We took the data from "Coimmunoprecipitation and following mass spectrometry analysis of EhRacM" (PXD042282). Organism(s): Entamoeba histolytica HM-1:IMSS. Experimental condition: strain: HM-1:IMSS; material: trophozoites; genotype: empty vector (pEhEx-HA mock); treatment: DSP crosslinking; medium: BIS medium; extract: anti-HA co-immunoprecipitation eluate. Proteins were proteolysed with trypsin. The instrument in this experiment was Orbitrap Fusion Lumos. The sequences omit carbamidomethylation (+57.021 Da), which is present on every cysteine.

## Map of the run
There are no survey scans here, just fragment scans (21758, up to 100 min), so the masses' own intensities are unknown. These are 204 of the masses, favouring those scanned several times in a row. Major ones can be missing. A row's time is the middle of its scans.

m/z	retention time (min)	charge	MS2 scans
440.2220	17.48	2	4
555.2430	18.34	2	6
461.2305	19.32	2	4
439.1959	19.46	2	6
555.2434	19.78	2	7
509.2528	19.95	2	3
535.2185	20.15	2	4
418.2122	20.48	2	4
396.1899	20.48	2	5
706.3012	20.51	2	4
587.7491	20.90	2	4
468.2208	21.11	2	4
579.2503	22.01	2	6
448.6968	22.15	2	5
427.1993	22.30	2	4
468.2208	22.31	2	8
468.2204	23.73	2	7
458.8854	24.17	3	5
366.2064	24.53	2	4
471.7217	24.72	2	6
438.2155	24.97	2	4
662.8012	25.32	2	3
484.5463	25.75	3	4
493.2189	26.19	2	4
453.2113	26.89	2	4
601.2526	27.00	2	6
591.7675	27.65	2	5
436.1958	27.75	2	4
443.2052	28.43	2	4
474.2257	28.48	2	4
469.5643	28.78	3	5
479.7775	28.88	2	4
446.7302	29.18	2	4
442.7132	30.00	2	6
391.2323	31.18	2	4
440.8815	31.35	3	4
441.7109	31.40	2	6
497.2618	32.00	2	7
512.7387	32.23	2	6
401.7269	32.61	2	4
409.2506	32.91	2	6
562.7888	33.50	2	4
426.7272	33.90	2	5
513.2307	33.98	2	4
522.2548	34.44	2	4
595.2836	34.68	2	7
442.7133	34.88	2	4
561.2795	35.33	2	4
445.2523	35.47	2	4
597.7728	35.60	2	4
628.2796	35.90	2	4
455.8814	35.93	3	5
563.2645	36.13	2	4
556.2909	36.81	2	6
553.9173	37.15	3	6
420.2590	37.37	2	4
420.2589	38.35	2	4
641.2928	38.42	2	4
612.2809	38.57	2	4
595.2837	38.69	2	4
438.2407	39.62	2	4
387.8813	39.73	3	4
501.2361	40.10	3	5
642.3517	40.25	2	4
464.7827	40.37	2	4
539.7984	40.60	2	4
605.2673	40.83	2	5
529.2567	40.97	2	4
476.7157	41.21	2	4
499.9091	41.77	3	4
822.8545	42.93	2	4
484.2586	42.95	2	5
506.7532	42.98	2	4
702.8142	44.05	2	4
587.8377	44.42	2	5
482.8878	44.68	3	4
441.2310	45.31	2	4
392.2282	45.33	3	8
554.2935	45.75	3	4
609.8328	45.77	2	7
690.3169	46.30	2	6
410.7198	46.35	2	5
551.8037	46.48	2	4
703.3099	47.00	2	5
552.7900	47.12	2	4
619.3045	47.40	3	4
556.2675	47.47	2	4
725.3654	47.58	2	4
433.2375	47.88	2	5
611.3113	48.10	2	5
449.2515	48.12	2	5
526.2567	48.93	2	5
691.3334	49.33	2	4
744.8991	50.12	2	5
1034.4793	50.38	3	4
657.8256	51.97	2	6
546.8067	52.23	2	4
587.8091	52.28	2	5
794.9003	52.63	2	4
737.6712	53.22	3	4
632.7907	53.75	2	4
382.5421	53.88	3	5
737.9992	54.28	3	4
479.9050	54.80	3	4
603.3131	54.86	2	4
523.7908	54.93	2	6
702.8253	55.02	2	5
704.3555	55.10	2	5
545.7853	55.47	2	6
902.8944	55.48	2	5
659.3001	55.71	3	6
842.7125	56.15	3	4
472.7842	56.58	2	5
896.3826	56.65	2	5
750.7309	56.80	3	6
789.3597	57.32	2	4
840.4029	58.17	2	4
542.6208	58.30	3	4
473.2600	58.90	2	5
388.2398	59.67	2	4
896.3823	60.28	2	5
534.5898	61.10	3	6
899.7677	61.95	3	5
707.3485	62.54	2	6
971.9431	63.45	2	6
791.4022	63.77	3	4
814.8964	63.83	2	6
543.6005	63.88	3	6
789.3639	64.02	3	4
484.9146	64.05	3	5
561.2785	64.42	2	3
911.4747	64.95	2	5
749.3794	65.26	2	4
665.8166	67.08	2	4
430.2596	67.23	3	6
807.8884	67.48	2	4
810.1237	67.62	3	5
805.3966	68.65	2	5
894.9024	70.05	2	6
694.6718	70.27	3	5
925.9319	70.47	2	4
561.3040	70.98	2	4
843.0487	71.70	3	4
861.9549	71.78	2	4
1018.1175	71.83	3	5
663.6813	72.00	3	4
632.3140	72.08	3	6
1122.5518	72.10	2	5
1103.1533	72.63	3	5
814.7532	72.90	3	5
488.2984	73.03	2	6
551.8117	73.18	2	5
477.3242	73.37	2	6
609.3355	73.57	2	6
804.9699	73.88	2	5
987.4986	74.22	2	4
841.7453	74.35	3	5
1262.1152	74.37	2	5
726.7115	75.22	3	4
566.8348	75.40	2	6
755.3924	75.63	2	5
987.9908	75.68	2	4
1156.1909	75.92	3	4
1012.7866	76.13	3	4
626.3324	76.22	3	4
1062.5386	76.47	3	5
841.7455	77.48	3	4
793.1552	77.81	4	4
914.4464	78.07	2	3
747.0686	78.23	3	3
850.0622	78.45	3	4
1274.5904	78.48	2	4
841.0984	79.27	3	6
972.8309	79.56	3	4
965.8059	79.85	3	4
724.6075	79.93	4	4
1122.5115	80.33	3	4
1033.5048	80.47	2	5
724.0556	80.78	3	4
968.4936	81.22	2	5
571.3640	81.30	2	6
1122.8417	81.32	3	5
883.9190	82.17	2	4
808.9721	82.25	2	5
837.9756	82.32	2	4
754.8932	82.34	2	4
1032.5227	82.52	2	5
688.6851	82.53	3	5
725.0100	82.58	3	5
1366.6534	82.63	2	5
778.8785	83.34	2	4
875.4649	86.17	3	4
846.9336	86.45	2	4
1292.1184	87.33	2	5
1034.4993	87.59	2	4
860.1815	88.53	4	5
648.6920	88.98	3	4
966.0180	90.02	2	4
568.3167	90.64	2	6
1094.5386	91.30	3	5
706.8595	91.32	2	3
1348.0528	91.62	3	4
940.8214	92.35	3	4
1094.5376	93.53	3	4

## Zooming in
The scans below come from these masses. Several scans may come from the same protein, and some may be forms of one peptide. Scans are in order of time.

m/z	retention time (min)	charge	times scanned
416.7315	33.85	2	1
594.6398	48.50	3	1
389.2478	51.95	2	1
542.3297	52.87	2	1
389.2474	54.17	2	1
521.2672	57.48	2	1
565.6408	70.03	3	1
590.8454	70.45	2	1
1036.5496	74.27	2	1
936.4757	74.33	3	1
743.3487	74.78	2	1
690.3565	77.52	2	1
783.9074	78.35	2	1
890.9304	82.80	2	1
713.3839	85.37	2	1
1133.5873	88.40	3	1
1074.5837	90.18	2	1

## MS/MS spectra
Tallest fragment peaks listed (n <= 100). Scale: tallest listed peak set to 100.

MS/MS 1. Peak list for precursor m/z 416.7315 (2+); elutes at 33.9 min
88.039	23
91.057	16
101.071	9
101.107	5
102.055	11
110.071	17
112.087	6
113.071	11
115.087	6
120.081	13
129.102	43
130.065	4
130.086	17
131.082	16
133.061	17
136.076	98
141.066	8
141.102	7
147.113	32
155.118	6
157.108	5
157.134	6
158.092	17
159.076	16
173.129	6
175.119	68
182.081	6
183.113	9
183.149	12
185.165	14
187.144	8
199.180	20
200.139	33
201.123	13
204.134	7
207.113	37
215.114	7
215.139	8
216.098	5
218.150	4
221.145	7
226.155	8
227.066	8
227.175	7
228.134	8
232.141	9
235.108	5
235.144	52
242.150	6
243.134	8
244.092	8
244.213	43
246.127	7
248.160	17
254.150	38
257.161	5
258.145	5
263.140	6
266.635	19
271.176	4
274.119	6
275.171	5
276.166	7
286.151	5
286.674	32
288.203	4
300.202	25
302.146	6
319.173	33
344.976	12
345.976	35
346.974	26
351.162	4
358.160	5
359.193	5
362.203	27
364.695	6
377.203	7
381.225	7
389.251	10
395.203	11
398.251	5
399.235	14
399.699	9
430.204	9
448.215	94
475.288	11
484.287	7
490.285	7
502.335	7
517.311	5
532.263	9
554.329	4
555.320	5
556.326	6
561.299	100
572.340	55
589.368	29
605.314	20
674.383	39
Possible identities:
- GTLLESGR (almost certain)
Assigned peaks: {"102.055": "imm. E", "112.087": "imm. R-NH3", "131.082": "a2", "141.066": "b2-H2O", "157.108": "y1-H2O", "158.092": "y1-NH3", "159.076": "b2", "175.119": "y1", "215.114": "y2-NH3", "216.098": "y4-NH3²⁺", "232.141": "y2", "254.150": "b3-H2O", "302.146": "y3-NH3", "319.173": "y3", "430.204": "y4-H2O", "448.215": "y4", "561.299": "y5", "674.383": "y6"}

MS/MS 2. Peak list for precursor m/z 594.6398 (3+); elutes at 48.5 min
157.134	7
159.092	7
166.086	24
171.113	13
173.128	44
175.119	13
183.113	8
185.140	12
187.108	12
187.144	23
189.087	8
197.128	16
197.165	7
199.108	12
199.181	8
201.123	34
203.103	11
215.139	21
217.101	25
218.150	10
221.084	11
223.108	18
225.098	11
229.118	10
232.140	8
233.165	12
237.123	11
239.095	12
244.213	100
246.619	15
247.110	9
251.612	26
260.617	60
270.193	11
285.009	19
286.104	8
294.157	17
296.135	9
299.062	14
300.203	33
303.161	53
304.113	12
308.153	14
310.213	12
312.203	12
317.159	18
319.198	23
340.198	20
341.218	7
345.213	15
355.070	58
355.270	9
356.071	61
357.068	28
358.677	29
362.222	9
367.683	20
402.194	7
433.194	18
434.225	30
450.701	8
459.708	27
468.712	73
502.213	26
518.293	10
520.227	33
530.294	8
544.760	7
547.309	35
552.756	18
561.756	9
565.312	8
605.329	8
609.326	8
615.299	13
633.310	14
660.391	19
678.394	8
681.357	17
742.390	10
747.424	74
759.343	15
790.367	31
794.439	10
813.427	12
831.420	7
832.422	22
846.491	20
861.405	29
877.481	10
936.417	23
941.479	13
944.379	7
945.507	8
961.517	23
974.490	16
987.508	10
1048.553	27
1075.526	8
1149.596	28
Possible identities:
- HSAHSITSDVSLIDTAK (almost certain)
Assigned peaks: {"187.108": "int(VS)", "187.144": "int(IT-CO)", "189.087": "int(TS)", "197.128": "int(IT-H2O)", "201.123": "y2-NH3", "215.139": "int(IT)", "217.101": "b4²⁺", "218.150": "y2", "225.098": "b2", "229.118": "int(ID)", "251.612": "b5-H2O²⁺", "260.617": "b5²⁺", "286.104": "int(TSD-H2O)", "296.135": "b3", "304.113": "int(TSD)", "308.153": "b6-H2O²⁺", "317.159": "b6²⁺", "319.198": "y3", "358.677": "b7-H2O²⁺", "367.683": "b7²⁺", "402.194": "b8-H2O²⁺", "433.194": "b4", "434.225": "y4", "459.708": "b9-H2O²⁺", "468.712": "b9²⁺", "502.213": "b5-H2O", "520.227": "b5", "547.309": "y5", "552.756": "b11-H2O²⁺", "615.299": "b6-H2O", "633.310": "b6", "660.391": "y6", "747.424": "y7", "846.491": "y8", "936.417": "b9", "961.517": "y9", "1048.553": "y10", "1149.596": "y11"}

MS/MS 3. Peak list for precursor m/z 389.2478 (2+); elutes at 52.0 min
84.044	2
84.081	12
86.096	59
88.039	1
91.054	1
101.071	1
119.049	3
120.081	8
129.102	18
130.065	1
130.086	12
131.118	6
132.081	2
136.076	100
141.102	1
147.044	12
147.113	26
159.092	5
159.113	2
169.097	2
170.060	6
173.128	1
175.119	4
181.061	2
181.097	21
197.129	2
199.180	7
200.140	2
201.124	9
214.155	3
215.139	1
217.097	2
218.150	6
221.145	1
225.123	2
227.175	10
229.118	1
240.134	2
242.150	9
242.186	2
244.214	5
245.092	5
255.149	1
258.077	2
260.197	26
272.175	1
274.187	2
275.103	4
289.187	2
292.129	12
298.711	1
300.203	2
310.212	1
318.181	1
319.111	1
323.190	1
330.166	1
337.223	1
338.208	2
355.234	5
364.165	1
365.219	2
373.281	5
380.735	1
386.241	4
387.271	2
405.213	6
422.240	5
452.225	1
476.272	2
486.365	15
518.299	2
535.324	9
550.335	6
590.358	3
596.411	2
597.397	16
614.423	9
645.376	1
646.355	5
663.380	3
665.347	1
Possible identities:
- FGSIIIK (more likely than not)
- SIFGIIK (less likely)
Assigned peaks, assuming the first: {"84.081": "imm. K-NH3", "86.096": "imm. L/I", "120.081": "imm. F", "129.102": "y1-H2O", "130.086": "y1-NH3", "147.113": "y1", "242.186": "y2-H2O", "260.197": "y2", "292.129": "b3", "373.281": "y3", "380.735": "prec-NH3²⁺", "405.213": "b4", "486.365": "y4", "518.299": "b5"}

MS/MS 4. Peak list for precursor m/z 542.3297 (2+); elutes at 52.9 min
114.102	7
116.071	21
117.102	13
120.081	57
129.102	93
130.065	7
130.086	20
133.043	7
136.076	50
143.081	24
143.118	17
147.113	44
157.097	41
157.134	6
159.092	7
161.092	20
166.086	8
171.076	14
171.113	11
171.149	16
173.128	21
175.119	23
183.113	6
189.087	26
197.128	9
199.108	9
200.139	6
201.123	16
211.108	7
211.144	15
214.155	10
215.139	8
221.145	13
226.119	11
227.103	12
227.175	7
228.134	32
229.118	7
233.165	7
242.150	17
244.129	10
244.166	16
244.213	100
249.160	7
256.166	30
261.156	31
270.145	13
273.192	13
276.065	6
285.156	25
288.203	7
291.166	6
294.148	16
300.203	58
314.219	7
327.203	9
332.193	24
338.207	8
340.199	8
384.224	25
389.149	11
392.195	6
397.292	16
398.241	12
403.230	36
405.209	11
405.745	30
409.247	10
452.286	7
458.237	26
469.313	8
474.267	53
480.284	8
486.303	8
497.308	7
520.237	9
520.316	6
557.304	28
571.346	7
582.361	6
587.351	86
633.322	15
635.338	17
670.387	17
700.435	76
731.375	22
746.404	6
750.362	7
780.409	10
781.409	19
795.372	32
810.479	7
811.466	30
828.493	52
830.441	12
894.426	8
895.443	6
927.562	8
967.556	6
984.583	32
Possible identities:
- VGVQILAAANK (almost certain)
Assigned peaks: {"129.102": "a2", "130.086": "y1-NH3", "147.113": "y1", "157.097": "b2", "244.129": "y2-NH3", "256.166": "b3", "261.156": "y2", "285.156": "int(GVQ)", "327.203": "int(LAAA)", "332.193": "y3", "384.224": "b4", "398.241": "int(GVQI)", "403.230": "y4", "469.313": "a5", "474.267": "y5", "480.284": "b5-NH3", "497.308": "b5", "587.351": "y6", "700.435": "y7", "811.466": "y8-NH3", "828.493": "y8", "927.562": "y9", "967.556": "y10-NH3", "984.583": "y10"}

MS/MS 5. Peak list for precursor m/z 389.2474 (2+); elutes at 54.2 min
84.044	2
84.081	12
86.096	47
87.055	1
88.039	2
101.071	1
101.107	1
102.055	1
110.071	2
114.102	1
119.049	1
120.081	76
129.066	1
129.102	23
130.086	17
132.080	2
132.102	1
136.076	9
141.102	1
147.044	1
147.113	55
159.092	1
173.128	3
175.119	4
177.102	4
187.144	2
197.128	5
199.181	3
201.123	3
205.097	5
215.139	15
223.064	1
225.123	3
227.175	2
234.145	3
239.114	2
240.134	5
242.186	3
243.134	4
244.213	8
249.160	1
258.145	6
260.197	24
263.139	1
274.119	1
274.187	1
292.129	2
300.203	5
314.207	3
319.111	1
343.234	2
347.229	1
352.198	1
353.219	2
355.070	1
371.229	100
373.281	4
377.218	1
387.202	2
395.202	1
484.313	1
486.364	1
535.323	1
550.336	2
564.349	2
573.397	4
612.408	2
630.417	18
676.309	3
Possible identities:
- FGSIIIK (almost certain)
Assigned peaks: {"84.081": "imm. K-NH3", "86.096": "imm. L/I", "101.107": "imm. K", "120.081": "imm. F", "129.102": "y1-H2O", "130.086": "y1-NH3", "147.113": "y1", "173.128": "int(SI-CO)", "177.102": "a2", "199.181": "int(II-CO)", "201.123": "int(SI)", "205.097": "b2", "227.175": "int(II)", "240.134": "int(GSI-H2O)", "242.186": "y2-H2O", "258.145": "int(GSI)", "260.197": "y2", "274.119": "b3-H2O", "292.129": "b3", "314.207": "int(SII)", "371.229": "int(GSII)", "373.281": "y3", "387.202": "b4-H2O", "486.364": "y4", "573.397": "y5", "612.408": "y6-H2O", "630.417": "y6"}

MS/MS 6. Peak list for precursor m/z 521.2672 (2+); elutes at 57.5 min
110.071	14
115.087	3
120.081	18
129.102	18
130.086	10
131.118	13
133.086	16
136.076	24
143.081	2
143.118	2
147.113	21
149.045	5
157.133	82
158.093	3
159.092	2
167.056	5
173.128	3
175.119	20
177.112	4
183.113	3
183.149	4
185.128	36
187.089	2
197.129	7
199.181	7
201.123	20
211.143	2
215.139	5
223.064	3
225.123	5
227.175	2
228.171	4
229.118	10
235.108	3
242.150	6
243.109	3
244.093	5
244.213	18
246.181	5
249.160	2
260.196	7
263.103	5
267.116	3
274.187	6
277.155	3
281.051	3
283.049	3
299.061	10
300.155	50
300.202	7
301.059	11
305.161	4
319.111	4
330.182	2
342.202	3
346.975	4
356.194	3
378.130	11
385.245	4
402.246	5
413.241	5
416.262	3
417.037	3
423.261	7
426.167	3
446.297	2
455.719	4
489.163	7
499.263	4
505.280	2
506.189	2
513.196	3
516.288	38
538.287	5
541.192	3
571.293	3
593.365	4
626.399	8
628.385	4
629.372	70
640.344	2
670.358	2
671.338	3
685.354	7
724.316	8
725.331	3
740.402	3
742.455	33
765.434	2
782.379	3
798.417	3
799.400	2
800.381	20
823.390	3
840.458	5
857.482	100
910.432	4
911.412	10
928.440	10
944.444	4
Possible identities:
- IQDFDYLK (almost certain)
Assigned peaks: {"120.081": "imm. F", "129.102": "y1-H2O", "130.086": "y1-NH3", "136.076": "imm. Y", "147.113": "y1", "225.123": "b2-NH3", "242.150": "b2", "260.196": "y2", "423.261": "y3", "455.719": "y7-H2O²⁺", "538.287": "y4", "685.354": "y5", "800.381": "y6", "910.432": "y7-H2O", "911.412": "y7-NH3", "928.440": "y7"}
Likely co-fragmented peptide: ALDIINQVR (2+, m/z 521.31): y1 175.119, b2 185.128, y2 274.187, b3 300.155, y3 402.246, b4 413.241, y4 516.288, y5 629.372, y6 742.455, y7 857.482

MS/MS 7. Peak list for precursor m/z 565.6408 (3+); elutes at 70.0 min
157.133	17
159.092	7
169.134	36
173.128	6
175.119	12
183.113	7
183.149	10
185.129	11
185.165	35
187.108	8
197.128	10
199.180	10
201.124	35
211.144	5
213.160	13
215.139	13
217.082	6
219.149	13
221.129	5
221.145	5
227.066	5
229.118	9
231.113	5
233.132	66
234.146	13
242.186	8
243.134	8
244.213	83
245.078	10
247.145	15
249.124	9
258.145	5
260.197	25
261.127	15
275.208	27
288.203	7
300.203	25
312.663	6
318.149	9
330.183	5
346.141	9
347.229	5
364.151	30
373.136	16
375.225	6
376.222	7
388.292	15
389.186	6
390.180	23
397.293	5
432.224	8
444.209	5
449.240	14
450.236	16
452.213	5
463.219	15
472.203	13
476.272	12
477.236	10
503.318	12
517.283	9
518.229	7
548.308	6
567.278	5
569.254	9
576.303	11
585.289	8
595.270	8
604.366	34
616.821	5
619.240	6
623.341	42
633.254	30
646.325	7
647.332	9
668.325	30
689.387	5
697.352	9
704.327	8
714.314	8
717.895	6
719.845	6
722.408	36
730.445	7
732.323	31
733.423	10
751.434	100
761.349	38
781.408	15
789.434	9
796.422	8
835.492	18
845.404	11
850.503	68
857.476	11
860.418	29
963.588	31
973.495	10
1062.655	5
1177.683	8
Possible identities:
- M[Oxidation]IGAEDVLVFTDIKK (almost certain)
Assigned peaks: {"197.128": "b2-CH4SO", "233.132": "a2", "261.127": "b2", "275.208": "y2", "318.149": "b3", "346.141": "int(FTD-H2O)", "364.151": "int(FTD)", "373.136": "int(GAED)", "376.222": "y6²⁺", "388.292": "y3", "389.186": "b4", "463.219": "int(VFTD)", "477.236": "int(FTDI)", "503.318": "y4", "518.229": "b5", "569.254": "b6-CH4SO", "604.366": "y5", "633.254": "b6", "668.325": "b7-CH4SO", "689.387": "y12²⁺", "704.327": "a7", "714.314": "b7-H2O", "717.895": "y13²⁺", "732.323": "b7", "733.423": "y6-H2O", "751.434": "y6", "781.408": "b8-CH4SO", "845.404": "b8", "850.503": "y7", "963.588": "y8", "1062.655": "y9", "1177.683": "y10"}

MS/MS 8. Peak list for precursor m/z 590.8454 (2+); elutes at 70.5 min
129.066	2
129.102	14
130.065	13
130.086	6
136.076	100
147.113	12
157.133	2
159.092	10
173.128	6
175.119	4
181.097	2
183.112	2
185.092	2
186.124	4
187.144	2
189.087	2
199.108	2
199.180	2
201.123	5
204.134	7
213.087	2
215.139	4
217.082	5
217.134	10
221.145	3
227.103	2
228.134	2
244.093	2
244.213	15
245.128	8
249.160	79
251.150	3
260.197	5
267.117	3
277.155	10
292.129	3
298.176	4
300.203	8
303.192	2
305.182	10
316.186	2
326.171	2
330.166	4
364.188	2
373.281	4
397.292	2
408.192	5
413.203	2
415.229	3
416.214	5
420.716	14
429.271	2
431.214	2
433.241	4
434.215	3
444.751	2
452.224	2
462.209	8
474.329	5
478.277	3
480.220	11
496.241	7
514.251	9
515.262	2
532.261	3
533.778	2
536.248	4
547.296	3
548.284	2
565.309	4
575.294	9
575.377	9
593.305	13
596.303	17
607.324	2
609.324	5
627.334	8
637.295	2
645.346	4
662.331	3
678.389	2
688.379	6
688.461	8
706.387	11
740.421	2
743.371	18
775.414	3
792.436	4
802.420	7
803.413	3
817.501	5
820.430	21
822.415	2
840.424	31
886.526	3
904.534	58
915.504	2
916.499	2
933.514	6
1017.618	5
Possible identities:
- YISEITTLLK (almost certain)
Assigned peaks: {"129.102": "y1-H2O", "130.086": "y1-NH3", "136.076": "imm. Y", "147.113": "y1", "173.128": "int(IS-CO)", "183.112": "int(IS-H2O)", "187.144": "int(IT-CO)", "189.087": "int(SE-CO)", "201.123": "int(IS)", "215.139": "int(IT)", "217.082": "int(SE)", "249.160": "a2", "260.197": "y2", "277.155": "b2", "298.176": "int(ITT-H2O)", "316.186": "int(ITT)", "330.166": "int(ISE)", "364.188": "b3", "373.281": "y3", "429.271": "int(ITTL)", "431.214": "int(SEIT)", "474.329": "y4", "575.377": "y5", "688.461": "y6", "817.501": "y7", "886.526": "y8-H2O", "904.534": "y8", "1017.618": "y9"}
Likely co-fragmented peptide: ENVHLLNLPFYQTGK (3+, m/z 591.65): y2 204.134, b2 244.093, y3 305.182, y4 433.241, b4 480.220, b5 593.305, y5 596.303, b6 706.387, y6 743.371, b7 820.430, y7 840.424, b8 933.514

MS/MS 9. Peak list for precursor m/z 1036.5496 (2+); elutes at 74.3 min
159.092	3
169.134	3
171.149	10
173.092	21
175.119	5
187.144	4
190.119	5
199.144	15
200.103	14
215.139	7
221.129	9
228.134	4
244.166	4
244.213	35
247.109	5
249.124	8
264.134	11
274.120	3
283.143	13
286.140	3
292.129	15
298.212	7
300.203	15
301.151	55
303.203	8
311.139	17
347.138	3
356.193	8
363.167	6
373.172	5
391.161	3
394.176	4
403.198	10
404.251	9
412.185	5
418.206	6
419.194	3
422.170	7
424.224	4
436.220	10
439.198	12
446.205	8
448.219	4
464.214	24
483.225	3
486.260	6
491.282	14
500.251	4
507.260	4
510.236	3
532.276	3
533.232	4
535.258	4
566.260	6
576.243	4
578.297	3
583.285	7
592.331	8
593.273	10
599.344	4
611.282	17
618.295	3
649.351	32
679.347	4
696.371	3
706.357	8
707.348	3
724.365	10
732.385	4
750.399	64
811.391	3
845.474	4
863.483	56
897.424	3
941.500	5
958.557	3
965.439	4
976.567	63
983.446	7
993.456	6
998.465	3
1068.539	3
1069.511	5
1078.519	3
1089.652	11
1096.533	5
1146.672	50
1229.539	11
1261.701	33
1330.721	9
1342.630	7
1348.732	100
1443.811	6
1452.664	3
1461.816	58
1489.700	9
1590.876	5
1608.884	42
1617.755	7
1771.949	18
Possible identities:
- TAQYFLSDGIIITGTSTGVK (almost certain)
Assigned peaks: {"173.092": "b2", "187.144": "int(IT-CO)", "200.103": "int(AQ)", "215.139": "int(IT)", "264.134": "int(QY-CO)", "283.143": "b3-H2O", "286.140": "int(DGI)", "292.129": "int(QY)", "301.151": "b3", "303.203": "y3", "311.139": "int(YF)", "363.167": "int(AQY)", "373.172": "int(LSDG)", "404.251": "y4", "424.224": "int(YFL)", "436.220": "a4", "439.198": "int(QYF)", "446.205": "b4-H2O", "464.214": "b4", "491.282": "y5", "510.236": "int(AQYF)", "583.285": "a5", "592.331": "y6", "593.273": "b5-H2O", "611.282": "b5", "649.351": "y7", "696.371": "a6", "706.357": "b6-H2O", "724.365": "b6", "732.385": "y8-H2O", "750.399": "y8", "811.391": "b7", "845.474": "y9-H2O", "863.483": "y9", "941.500": "y18-H2O²⁺", "958.557": "y10-H2O", "965.439": "b9-H2O", "976.567": "y10", "983.446": "b9", "1068.539": "a10", "1078.519": "b10-H2O", "1089.652": "y11", "1096.533": "b10", "1146.672": "y12", "1261.701": "y13", "1330.721": "y14-H2O", "1348.732": "y14", "1443.811": "y15-H2O", "1461.816": "y15", "1590.876": "y16-H2O", "1608.884": "y16", "1771.949": "y17"}

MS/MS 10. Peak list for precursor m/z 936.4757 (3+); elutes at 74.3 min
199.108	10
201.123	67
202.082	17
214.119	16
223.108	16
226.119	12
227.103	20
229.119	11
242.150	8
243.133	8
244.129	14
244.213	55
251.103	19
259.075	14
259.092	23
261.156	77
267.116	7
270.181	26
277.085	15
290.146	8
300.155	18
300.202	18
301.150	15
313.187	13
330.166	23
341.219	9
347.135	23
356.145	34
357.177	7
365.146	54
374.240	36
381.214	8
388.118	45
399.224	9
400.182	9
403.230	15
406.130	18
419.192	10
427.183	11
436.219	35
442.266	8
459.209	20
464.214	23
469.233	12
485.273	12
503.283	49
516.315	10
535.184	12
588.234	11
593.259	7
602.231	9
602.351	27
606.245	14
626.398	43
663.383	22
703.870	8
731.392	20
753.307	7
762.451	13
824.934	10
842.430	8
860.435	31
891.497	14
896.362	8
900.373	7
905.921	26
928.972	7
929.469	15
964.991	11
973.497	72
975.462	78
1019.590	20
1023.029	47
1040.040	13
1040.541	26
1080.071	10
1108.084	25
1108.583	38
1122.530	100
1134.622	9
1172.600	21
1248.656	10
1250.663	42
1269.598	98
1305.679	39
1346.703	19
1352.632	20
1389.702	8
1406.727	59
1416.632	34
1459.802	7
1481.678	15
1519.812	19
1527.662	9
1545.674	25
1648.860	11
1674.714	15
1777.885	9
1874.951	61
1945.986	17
Possible identities:
- YSNVEGIVAPEEITGNDKEVFILDR (almost certain)
Assigned peaks: {"223.108": "a2", "251.103": "b2", "270.181": "int(GIV)", "290.146": "y2", "300.155": "int(EGI)", "301.150": "int(SNV)", "341.219": "int(GIVA)", "347.135": "b3-H2O", "356.145": "int(PEE)", "365.146": "b3", "399.224": "int(VEGI)", "400.182": "int(NVEG)", "403.230": "y3", "427.183": "int(APEE)", "436.219": "a4", "464.214": "b4", "469.233": "int(PEEI)", "516.315": "y4", "593.259": "b5", "663.383": "y5", "703.870": "y12²⁺", "762.451": "y6", "824.934": "y14²⁺", "891.497": "y7", "928.972": "y16-H2O²⁺", "929.469": "y16-NH3²⁺", "964.991": "y17-NH3²⁺", "973.497": "y17²⁺", "1019.590": "y8", "1023.029": "y18²⁺", "1108.084": "y20²⁺", "1108.583": "y20²⁺+i", "1134.622": "y9", "1172.600": "y21²⁺", "1248.656": "y10", "1305.679": "y11", "1389.702": "y12-NH3", "1406.727": "y12", "1519.812": "y13", "1648.860": "y14", "1777.885": "y15", "1874.951": "y16", "1945.986": "y17"}

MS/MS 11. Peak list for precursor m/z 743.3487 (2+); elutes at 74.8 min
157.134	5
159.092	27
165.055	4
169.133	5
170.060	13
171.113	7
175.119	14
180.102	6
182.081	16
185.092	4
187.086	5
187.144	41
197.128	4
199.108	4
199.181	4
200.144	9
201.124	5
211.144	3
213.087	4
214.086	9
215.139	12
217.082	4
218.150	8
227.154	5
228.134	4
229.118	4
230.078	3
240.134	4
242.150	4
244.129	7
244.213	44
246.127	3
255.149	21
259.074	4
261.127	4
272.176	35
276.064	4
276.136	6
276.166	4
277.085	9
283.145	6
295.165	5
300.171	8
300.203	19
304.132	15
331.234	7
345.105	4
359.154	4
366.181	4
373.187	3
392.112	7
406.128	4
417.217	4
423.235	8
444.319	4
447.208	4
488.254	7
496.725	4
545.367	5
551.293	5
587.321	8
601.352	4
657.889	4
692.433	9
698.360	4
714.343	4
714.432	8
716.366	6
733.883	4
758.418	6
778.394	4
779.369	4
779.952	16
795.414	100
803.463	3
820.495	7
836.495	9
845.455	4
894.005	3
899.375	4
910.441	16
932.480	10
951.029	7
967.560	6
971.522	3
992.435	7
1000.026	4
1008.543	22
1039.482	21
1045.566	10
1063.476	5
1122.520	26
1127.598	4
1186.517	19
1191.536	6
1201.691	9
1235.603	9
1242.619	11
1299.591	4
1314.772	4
Possible identities:
- WLM[Oxidation]EDPFQFTR (almost certain)
Assigned peaks: {"159.092": "imm. W", "175.119": "y1", "272.176": "a2", "276.166": "y2", "300.171": "b2", "373.187": "int(PFQ)", "392.112": "int(M[Oxidation]ED)", "423.235": "y3", "447.208": "b3", "551.293": "y4", "698.360": "y5", "778.394": "y6-NH3", "795.414": "y6", "910.441": "y7", "1039.482": "y8", "1122.520": "y9-CH4SO", "1186.517": "y9", "1235.603": "y10-CH4SO", "1299.591": "y10"}

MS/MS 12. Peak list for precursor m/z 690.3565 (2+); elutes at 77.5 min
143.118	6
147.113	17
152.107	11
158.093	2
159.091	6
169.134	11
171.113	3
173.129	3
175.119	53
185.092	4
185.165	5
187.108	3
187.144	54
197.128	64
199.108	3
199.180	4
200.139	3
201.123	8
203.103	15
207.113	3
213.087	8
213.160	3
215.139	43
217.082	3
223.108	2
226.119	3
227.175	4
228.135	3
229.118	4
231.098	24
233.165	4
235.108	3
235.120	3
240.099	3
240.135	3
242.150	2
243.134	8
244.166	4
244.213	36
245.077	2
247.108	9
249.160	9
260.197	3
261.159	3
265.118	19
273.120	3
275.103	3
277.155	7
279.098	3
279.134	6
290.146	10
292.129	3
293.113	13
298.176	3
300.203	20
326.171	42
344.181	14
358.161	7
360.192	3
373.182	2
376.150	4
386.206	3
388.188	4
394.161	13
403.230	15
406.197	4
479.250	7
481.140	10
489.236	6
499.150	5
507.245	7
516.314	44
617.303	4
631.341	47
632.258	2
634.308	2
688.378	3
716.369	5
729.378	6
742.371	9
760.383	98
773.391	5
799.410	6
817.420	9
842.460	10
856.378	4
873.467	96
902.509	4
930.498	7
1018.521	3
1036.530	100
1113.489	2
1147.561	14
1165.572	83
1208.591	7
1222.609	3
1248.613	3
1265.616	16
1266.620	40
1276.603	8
Possible identities:
- LTEYLEDLLDR (almost certain)
Assigned peaks: {"158.093": "y1-NH3", "175.119": "y1", "187.144": "a2", "197.128": "b2-H2O", "199.180": "int(LL-CO)", "201.123": "int(DL-CO)", "203.103": "int(TE-CO)", "213.087": "int(TE-H2O)", "215.139": "b2", "217.082": "int(ED-CO)", "227.175": "int(LL)", "229.118": "int(DL)", "231.098": "int(TE)", "243.134": "int(LE)", "245.077": "int(ED)", "249.160": "int(YL-CO)", "265.118": "int(EY-CO)", "273.120": "y2-NH3", "275.103": "int(EY-H2O)", "277.155": "int(YL)", "290.146": "y2", "293.113": "int(EY)", "326.171": "b3-H2O", "344.181": "b3", "358.161": "int(LED)", "376.150": "int(TEY-H2O)", "386.206": "y3-NH3", "388.188": "int(EYL-H2O)", "394.161": "int(TEY)", "403.230": "y3", "406.197": "int(EYL)", "479.250": "a4", "489.236": "b4-H2O", "507.245": "b4", "516.314": "y4", "631.341": "y5", "742.371": "y6-H2O", "760.383": "y6", "873.467": "y7", "1018.521": "y8-H2O", "1036.530": "y8", "1147.561": "y9-H2O", "1165.572": "y9", "1248.613": "y10-H2O", "1266.620": "y10"}

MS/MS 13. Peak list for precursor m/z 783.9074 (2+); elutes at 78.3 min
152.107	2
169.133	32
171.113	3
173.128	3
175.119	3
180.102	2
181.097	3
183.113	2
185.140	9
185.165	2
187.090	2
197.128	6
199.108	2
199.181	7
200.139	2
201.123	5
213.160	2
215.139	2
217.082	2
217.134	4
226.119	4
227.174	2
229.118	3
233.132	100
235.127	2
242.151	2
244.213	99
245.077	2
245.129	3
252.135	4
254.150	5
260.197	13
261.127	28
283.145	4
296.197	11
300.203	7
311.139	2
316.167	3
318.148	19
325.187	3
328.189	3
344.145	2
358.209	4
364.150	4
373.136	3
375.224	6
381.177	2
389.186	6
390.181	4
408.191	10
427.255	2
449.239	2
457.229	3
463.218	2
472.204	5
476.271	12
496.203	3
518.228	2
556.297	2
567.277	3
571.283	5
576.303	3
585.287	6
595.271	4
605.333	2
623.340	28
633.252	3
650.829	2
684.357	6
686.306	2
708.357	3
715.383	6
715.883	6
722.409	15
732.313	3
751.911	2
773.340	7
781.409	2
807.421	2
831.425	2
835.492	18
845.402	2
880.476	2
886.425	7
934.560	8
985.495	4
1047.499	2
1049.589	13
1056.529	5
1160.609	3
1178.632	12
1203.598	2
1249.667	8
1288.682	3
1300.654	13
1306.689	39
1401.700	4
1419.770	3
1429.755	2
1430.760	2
Against scan 7, the neutral mass is about 128.10 Da lighter. Shared peaks include scan 7's b2, b3, b4, b5, b6 and b8. Shifted by that mass: scan 7's y3 to 260.197 (y2 here), y4 to 375.224 (y3 here), y5 to 476.271 (y4 here), y6 to 623.340 (y5 here), y7 to 722.409 (y6 here).
Possible identities:
- M[Oxidation]IGAEDVLVFTDIK (almost certain)
Assigned peaks: {"171.113": "int(IG)", "185.165": "int(VL-CO)", "197.128": "b2-CH4SO", "201.123": "int(DI-CO)", "213.160": "int(VL)", "217.082": "int(TD)", "229.118": "int(DI)", "233.132": "a2", "242.151": "int(IGA)", "245.077": "int(ED)", "254.150": "b3-CH4SO", "260.197": "y2", "261.127": "b2", "318.148": "b3", "325.187": "b4-CH4SO", "328.189": "int(DVL)", "344.145": "int(EDV)", "364.150": "int(FTD)", "373.136": "int(GAED)", "375.224": "y3", "389.186": "b4", "427.255": "int(DVLV)", "457.229": "int(EDVL)", "463.218": "int(VFTD)", "476.271": "y4", "518.228": "b5", "605.333": "y5-H2O", "623.340": "y5", "633.252": "b6", "722.409": "y6", "751.911": "prec-CH4SO²⁺", "781.409": "b8-CH4SO", "835.492": "y7", "845.402": "b8", "880.476": "b9-CH4SO", "934.560": "y8", "1049.589": "y9", "1160.609": "y10-H2O", "1178.632": "y10", "1249.667": "y11", "1288.682": "y12-H2O", "1306.689": "y12", "1419.770": "y13"}

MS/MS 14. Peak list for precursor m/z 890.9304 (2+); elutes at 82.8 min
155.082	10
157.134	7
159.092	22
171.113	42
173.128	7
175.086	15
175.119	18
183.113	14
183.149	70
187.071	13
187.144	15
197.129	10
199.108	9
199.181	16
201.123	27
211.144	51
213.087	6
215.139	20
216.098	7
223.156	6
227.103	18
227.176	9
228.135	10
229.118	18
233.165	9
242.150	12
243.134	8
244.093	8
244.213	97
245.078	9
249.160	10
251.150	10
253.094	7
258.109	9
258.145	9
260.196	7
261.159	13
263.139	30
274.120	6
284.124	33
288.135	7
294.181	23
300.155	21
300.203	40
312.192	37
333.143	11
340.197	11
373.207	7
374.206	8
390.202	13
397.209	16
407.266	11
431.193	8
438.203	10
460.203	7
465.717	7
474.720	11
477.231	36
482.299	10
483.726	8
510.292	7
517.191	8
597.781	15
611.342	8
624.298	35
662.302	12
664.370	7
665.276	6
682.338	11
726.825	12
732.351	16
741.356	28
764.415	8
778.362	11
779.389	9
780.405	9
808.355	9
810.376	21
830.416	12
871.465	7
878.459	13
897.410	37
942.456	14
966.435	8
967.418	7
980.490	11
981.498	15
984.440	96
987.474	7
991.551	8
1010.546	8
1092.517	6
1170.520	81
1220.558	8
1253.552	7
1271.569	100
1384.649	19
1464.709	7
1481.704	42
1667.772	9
Possible identities:
- IGEPLTWSSWFSNEK (almost certain)
Assigned peaks: {"159.092": "imm. W", "171.113": "b2", "258.145": "y2-H2O", "284.124": "int(GEP)", "294.181": "int(PLT-H2O)", "300.155": "b3", "312.192": "int(PLT)", "390.202": "y3", "397.209": "b4", "460.203": "y4-NH3", "477.231": "y4", "482.299": "a5", "510.292": "b5", "611.342": "b6", "624.298": "y5", "732.351": "y12-H2O²⁺", "741.356": "y12²⁺", "810.376": "y6", "897.410": "y7", "966.435": "y8-H2O", "967.418": "y8-NH3", "984.440": "y8", "1170.520": "y9", "1253.552": "y10-H2O", "1271.569": "y10", "1384.649": "y11", "1481.704": "y12", "1667.772": "y14"}

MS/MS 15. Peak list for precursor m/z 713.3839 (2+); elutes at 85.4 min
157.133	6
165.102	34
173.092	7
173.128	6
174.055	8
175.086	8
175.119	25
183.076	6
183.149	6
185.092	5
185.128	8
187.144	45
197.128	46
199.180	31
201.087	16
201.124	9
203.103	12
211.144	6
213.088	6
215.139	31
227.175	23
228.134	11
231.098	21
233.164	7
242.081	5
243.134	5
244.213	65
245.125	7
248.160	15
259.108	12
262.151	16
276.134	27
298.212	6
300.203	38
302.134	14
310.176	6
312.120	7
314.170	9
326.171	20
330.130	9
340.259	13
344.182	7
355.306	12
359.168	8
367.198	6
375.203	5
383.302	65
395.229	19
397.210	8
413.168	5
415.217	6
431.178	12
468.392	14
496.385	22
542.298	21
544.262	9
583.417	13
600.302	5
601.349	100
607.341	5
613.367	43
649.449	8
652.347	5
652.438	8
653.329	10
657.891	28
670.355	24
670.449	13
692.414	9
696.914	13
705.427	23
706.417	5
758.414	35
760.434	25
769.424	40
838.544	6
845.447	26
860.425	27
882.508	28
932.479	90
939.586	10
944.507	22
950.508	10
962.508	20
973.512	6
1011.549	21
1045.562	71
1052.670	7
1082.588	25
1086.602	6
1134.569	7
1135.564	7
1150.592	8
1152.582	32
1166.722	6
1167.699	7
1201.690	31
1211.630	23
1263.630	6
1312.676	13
Possible identities:
- ITEAEIVQFFTK (almost certain)
Assigned peaks: {"187.144": "a2", "197.128": "b2-H2O", "215.139": "b2", "248.160": "y2", "302.134": "int(TEA)", "312.120": "int(EAE-H2O)", "314.170": "int(AEI)", "326.171": "b3-H2O", "330.130": "int(EAE)", "344.182": "b3", "375.203": "int(VQF)", "395.229": "y3", "397.210": "b4-H2O", "415.217": "b4", "431.178": "int(TEAE)", "542.298": "y4", "544.262": "b5", "652.347": "y5-H2O", "653.329": "y5-NH3", "670.355": "y5", "769.424": "y6", "882.508": "y7", "1011.549": "y8", "1082.588": "y9", "1211.630": "y10", "1312.676": "y11"}

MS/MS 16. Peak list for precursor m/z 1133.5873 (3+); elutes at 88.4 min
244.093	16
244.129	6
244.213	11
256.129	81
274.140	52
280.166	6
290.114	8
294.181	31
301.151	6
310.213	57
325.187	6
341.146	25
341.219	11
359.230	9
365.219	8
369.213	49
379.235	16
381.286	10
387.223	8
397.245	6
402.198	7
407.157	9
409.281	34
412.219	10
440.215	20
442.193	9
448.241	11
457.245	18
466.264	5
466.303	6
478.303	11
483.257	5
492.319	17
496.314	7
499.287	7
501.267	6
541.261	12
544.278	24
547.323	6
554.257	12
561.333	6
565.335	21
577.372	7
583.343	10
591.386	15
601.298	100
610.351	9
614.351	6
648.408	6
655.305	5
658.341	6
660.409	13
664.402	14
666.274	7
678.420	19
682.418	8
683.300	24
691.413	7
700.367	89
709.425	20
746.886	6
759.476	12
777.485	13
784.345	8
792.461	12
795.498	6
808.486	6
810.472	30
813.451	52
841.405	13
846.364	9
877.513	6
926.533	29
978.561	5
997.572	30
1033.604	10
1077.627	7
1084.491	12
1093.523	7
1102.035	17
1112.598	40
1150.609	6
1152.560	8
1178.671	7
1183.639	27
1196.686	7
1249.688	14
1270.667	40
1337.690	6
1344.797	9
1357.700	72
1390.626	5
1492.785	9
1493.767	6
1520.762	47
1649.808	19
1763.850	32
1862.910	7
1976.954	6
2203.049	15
Possible identities:
- SVSIPVLVGSGVTPENVNEYSSADALIVGSYFK (almost certain)
Assigned peaks: {"244.093": "int(EN)", "244.129": "int(VGS)", "256.129": "b3-H2O", "274.140": "b3", "294.181": "y2", "301.151": "y5²⁺", "310.213": "int(IPV)", "341.146": "int(PEN)", "359.230": "a4", "369.213": "b4-H2O", "387.223": "b4", "397.245": "int(VSIP)", "407.157": "int(NEY)", "409.281": "int(PVLV)", "440.215": "y3-NH3", "442.193": "int(TPEN)", "457.245": "y3", "466.264": "b5-H2O", "466.303": "int(PVLVG)", "499.287": "y9²⁺", "544.278": "y4", "554.257": "int(PENVN)", "565.335": "b6-H2O", "583.343": "b6", "601.298": "y5", "678.420": "b7-H2O", "683.300": "int(PENVNE)", "700.367": "y6", "777.485": "b8-H2O", "795.498": "b8", "813.451": "y7", "926.533": "y8", "978.561": "b11-H2O", "997.572": "y9", "1077.627": "b12-H2O", "1093.523": "y20-NH3²⁺", "1102.035": "y20²⁺", "1112.598": "y10", "1152.560": "y21²⁺", "1178.671": "b13-H2O", "1183.639": "y11", "1196.686": "b13", "1270.667": "y12", "1357.700": "y13", "1520.762": "y14", "1649.808": "y15", "1763.850": "y16", "1862.910": "y17", "1976.954": "y18", "2203.049": "y20"}

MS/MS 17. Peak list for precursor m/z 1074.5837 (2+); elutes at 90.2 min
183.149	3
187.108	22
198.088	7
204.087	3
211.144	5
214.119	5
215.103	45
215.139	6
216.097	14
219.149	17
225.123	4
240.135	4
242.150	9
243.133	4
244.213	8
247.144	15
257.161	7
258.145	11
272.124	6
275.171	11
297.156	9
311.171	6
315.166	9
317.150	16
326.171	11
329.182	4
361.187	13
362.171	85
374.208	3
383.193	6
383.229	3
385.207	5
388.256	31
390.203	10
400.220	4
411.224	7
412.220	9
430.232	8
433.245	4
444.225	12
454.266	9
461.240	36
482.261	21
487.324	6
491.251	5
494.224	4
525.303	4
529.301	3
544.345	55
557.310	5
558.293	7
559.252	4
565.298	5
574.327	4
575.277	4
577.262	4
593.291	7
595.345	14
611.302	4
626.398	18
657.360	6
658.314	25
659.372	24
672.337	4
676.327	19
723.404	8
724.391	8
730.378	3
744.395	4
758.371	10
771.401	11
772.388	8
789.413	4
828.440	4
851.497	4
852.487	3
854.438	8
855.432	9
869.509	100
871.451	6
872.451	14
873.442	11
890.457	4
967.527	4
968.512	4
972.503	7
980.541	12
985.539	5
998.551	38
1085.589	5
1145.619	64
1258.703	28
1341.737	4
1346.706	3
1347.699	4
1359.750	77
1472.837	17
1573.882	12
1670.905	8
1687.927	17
Possible identities:
- DVFVNTITLFEPIDGVIQK (almost certain)
Assigned peaks: {"183.149": "int(PI-CO)", "187.108": "a2", "198.088": "int(NT-H2O)", "211.144": "int(PI)", "214.119": "int(VN)", "215.103": "b2", "215.139": "int(TI)", "216.097": "int(NT)", "219.149": "int(VF-CO)", "242.150": "int(IQ)", "247.144": "int(VF)", "257.161": "y2-H2O", "258.145": "y2-NH3", "272.124": "int(DGV)", "275.171": "y2", "297.156": "int(VNT-H2O)", "311.171": "int(NTI-H2O)", "315.166": "int(VNT)", "326.171": "int(PID)", "329.182": "int(NTI)", "361.187": "int(FVN)", "362.171": "b3", "383.193": "int(PIDG)", "385.207": "int(IDGV)", "388.256": "y3", "390.203": "int(LFE)", "430.232": "int(NTIT)", "433.245": "a4", "461.240": "b4", "482.261": "int(PIDGV)", "487.324": "y4", "491.251": "int(TLFE)", "544.345": "y5", "575.277": "b5", "595.345": "int(PIDGVI)", "658.314": "b6-H2O", "659.372": "y6", "676.327": "b6", "771.401": "b7-H2O", "772.388": "b7-NH3", "789.413": "b7", "851.497": "y8-H2O", "852.487": "y8-NH3", "869.509": "y8", "872.451": "b8-H2O", "873.442": "b8-NH3", "890.457": "b8", "967.527": "y17²⁺", "980.541": "y9-H2O", "985.539": "b9-H2O", "998.551": "y9", "1145.619": "y10", "1258.703": "y11", "1341.737": "y12-H2O", "1359.750": "y12", "1472.837": "y13", "1573.882": "y14", "1670.905": "y15-NH3", "1687.927": "y15"}

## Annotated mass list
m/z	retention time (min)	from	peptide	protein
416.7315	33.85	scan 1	GTLLESGR	Guanine nucleotide exchange factor (C4M614)
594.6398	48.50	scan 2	HSAHSITSDVSLIDTAK	Uncharacterized protein (C4LSI0)
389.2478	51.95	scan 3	FGSIIIK (uncertain)	Guanine nucleotide exchange factor (C4M614), if the peptide is right
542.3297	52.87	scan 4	VGVQILAAANK	Uncharacterized protein (C4LSI0)
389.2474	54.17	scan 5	FGSIIIK	Guanine nucleotide exchange factor (C4M614)
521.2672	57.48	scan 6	IQDFDYLK	Guanine nucleotide exchange factor (C4M614)
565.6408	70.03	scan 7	M[Oxidation]IGAEDVLVFTDIKK	Uncharacterized protein (C4LSI0)
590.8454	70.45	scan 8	YISEITTLLK	Guanine nucleotide exchange factor (C4M614)
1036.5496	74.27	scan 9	TAQYFLSDGIIITGTSTGVK	Uncharacterized protein (C4LSI0)
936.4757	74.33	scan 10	YSNVEGIVAPEEITGNDKEVFILDR	Guanine nucleotide exchange factor (C4M614)
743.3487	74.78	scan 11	WLM[Oxidation]EDPFQFTR	Guanine nucleotide exchange factor (C4M614)
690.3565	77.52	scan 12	LTEYLEDLLDR	Guanine nucleotide exchange factor (C4M614)
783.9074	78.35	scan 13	M[Oxidation]IGAEDVLVFTDIK	Uncharacterized protein (C4LSI0)
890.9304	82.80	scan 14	IGEPLTWSSWFSNEK	Guanine nucleotide exchange factor (C4M614)
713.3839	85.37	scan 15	ITEAEIVQFFTK	Guanine nucleotide exchange factor (C4M614)
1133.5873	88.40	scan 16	SVSIPVLVGSGVTPENVNEYSSADALIVGSYFK	Uncharacterized protein (C4LSI0)
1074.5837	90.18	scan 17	DVFVNTITLFEPIDGVIQK	Guanine nucleotide exchange factor (C4M614)

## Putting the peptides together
- Scans 1, 5, 6, 8, 10, 11, 12, 14, 15 and 17: 10 peptides of Guanine nucleotide exchange factor (EHI_072110, C4M614). These scans cover residues 140-164, 196-203, 310-316, 475-484, 503-513, 520-534, 563-581, 606-616, 698-709 and 776-783 of its 894 residues. Scan 3 may belong here too.
- Scans 2, 4, 7, 9, 13 and 16: 6 peptides of Uncharacterized protein (EHI_151380, C4LSI0). These scans cover residues 94-104, 147-161, 163-199 and 211-243 of its 267 residues.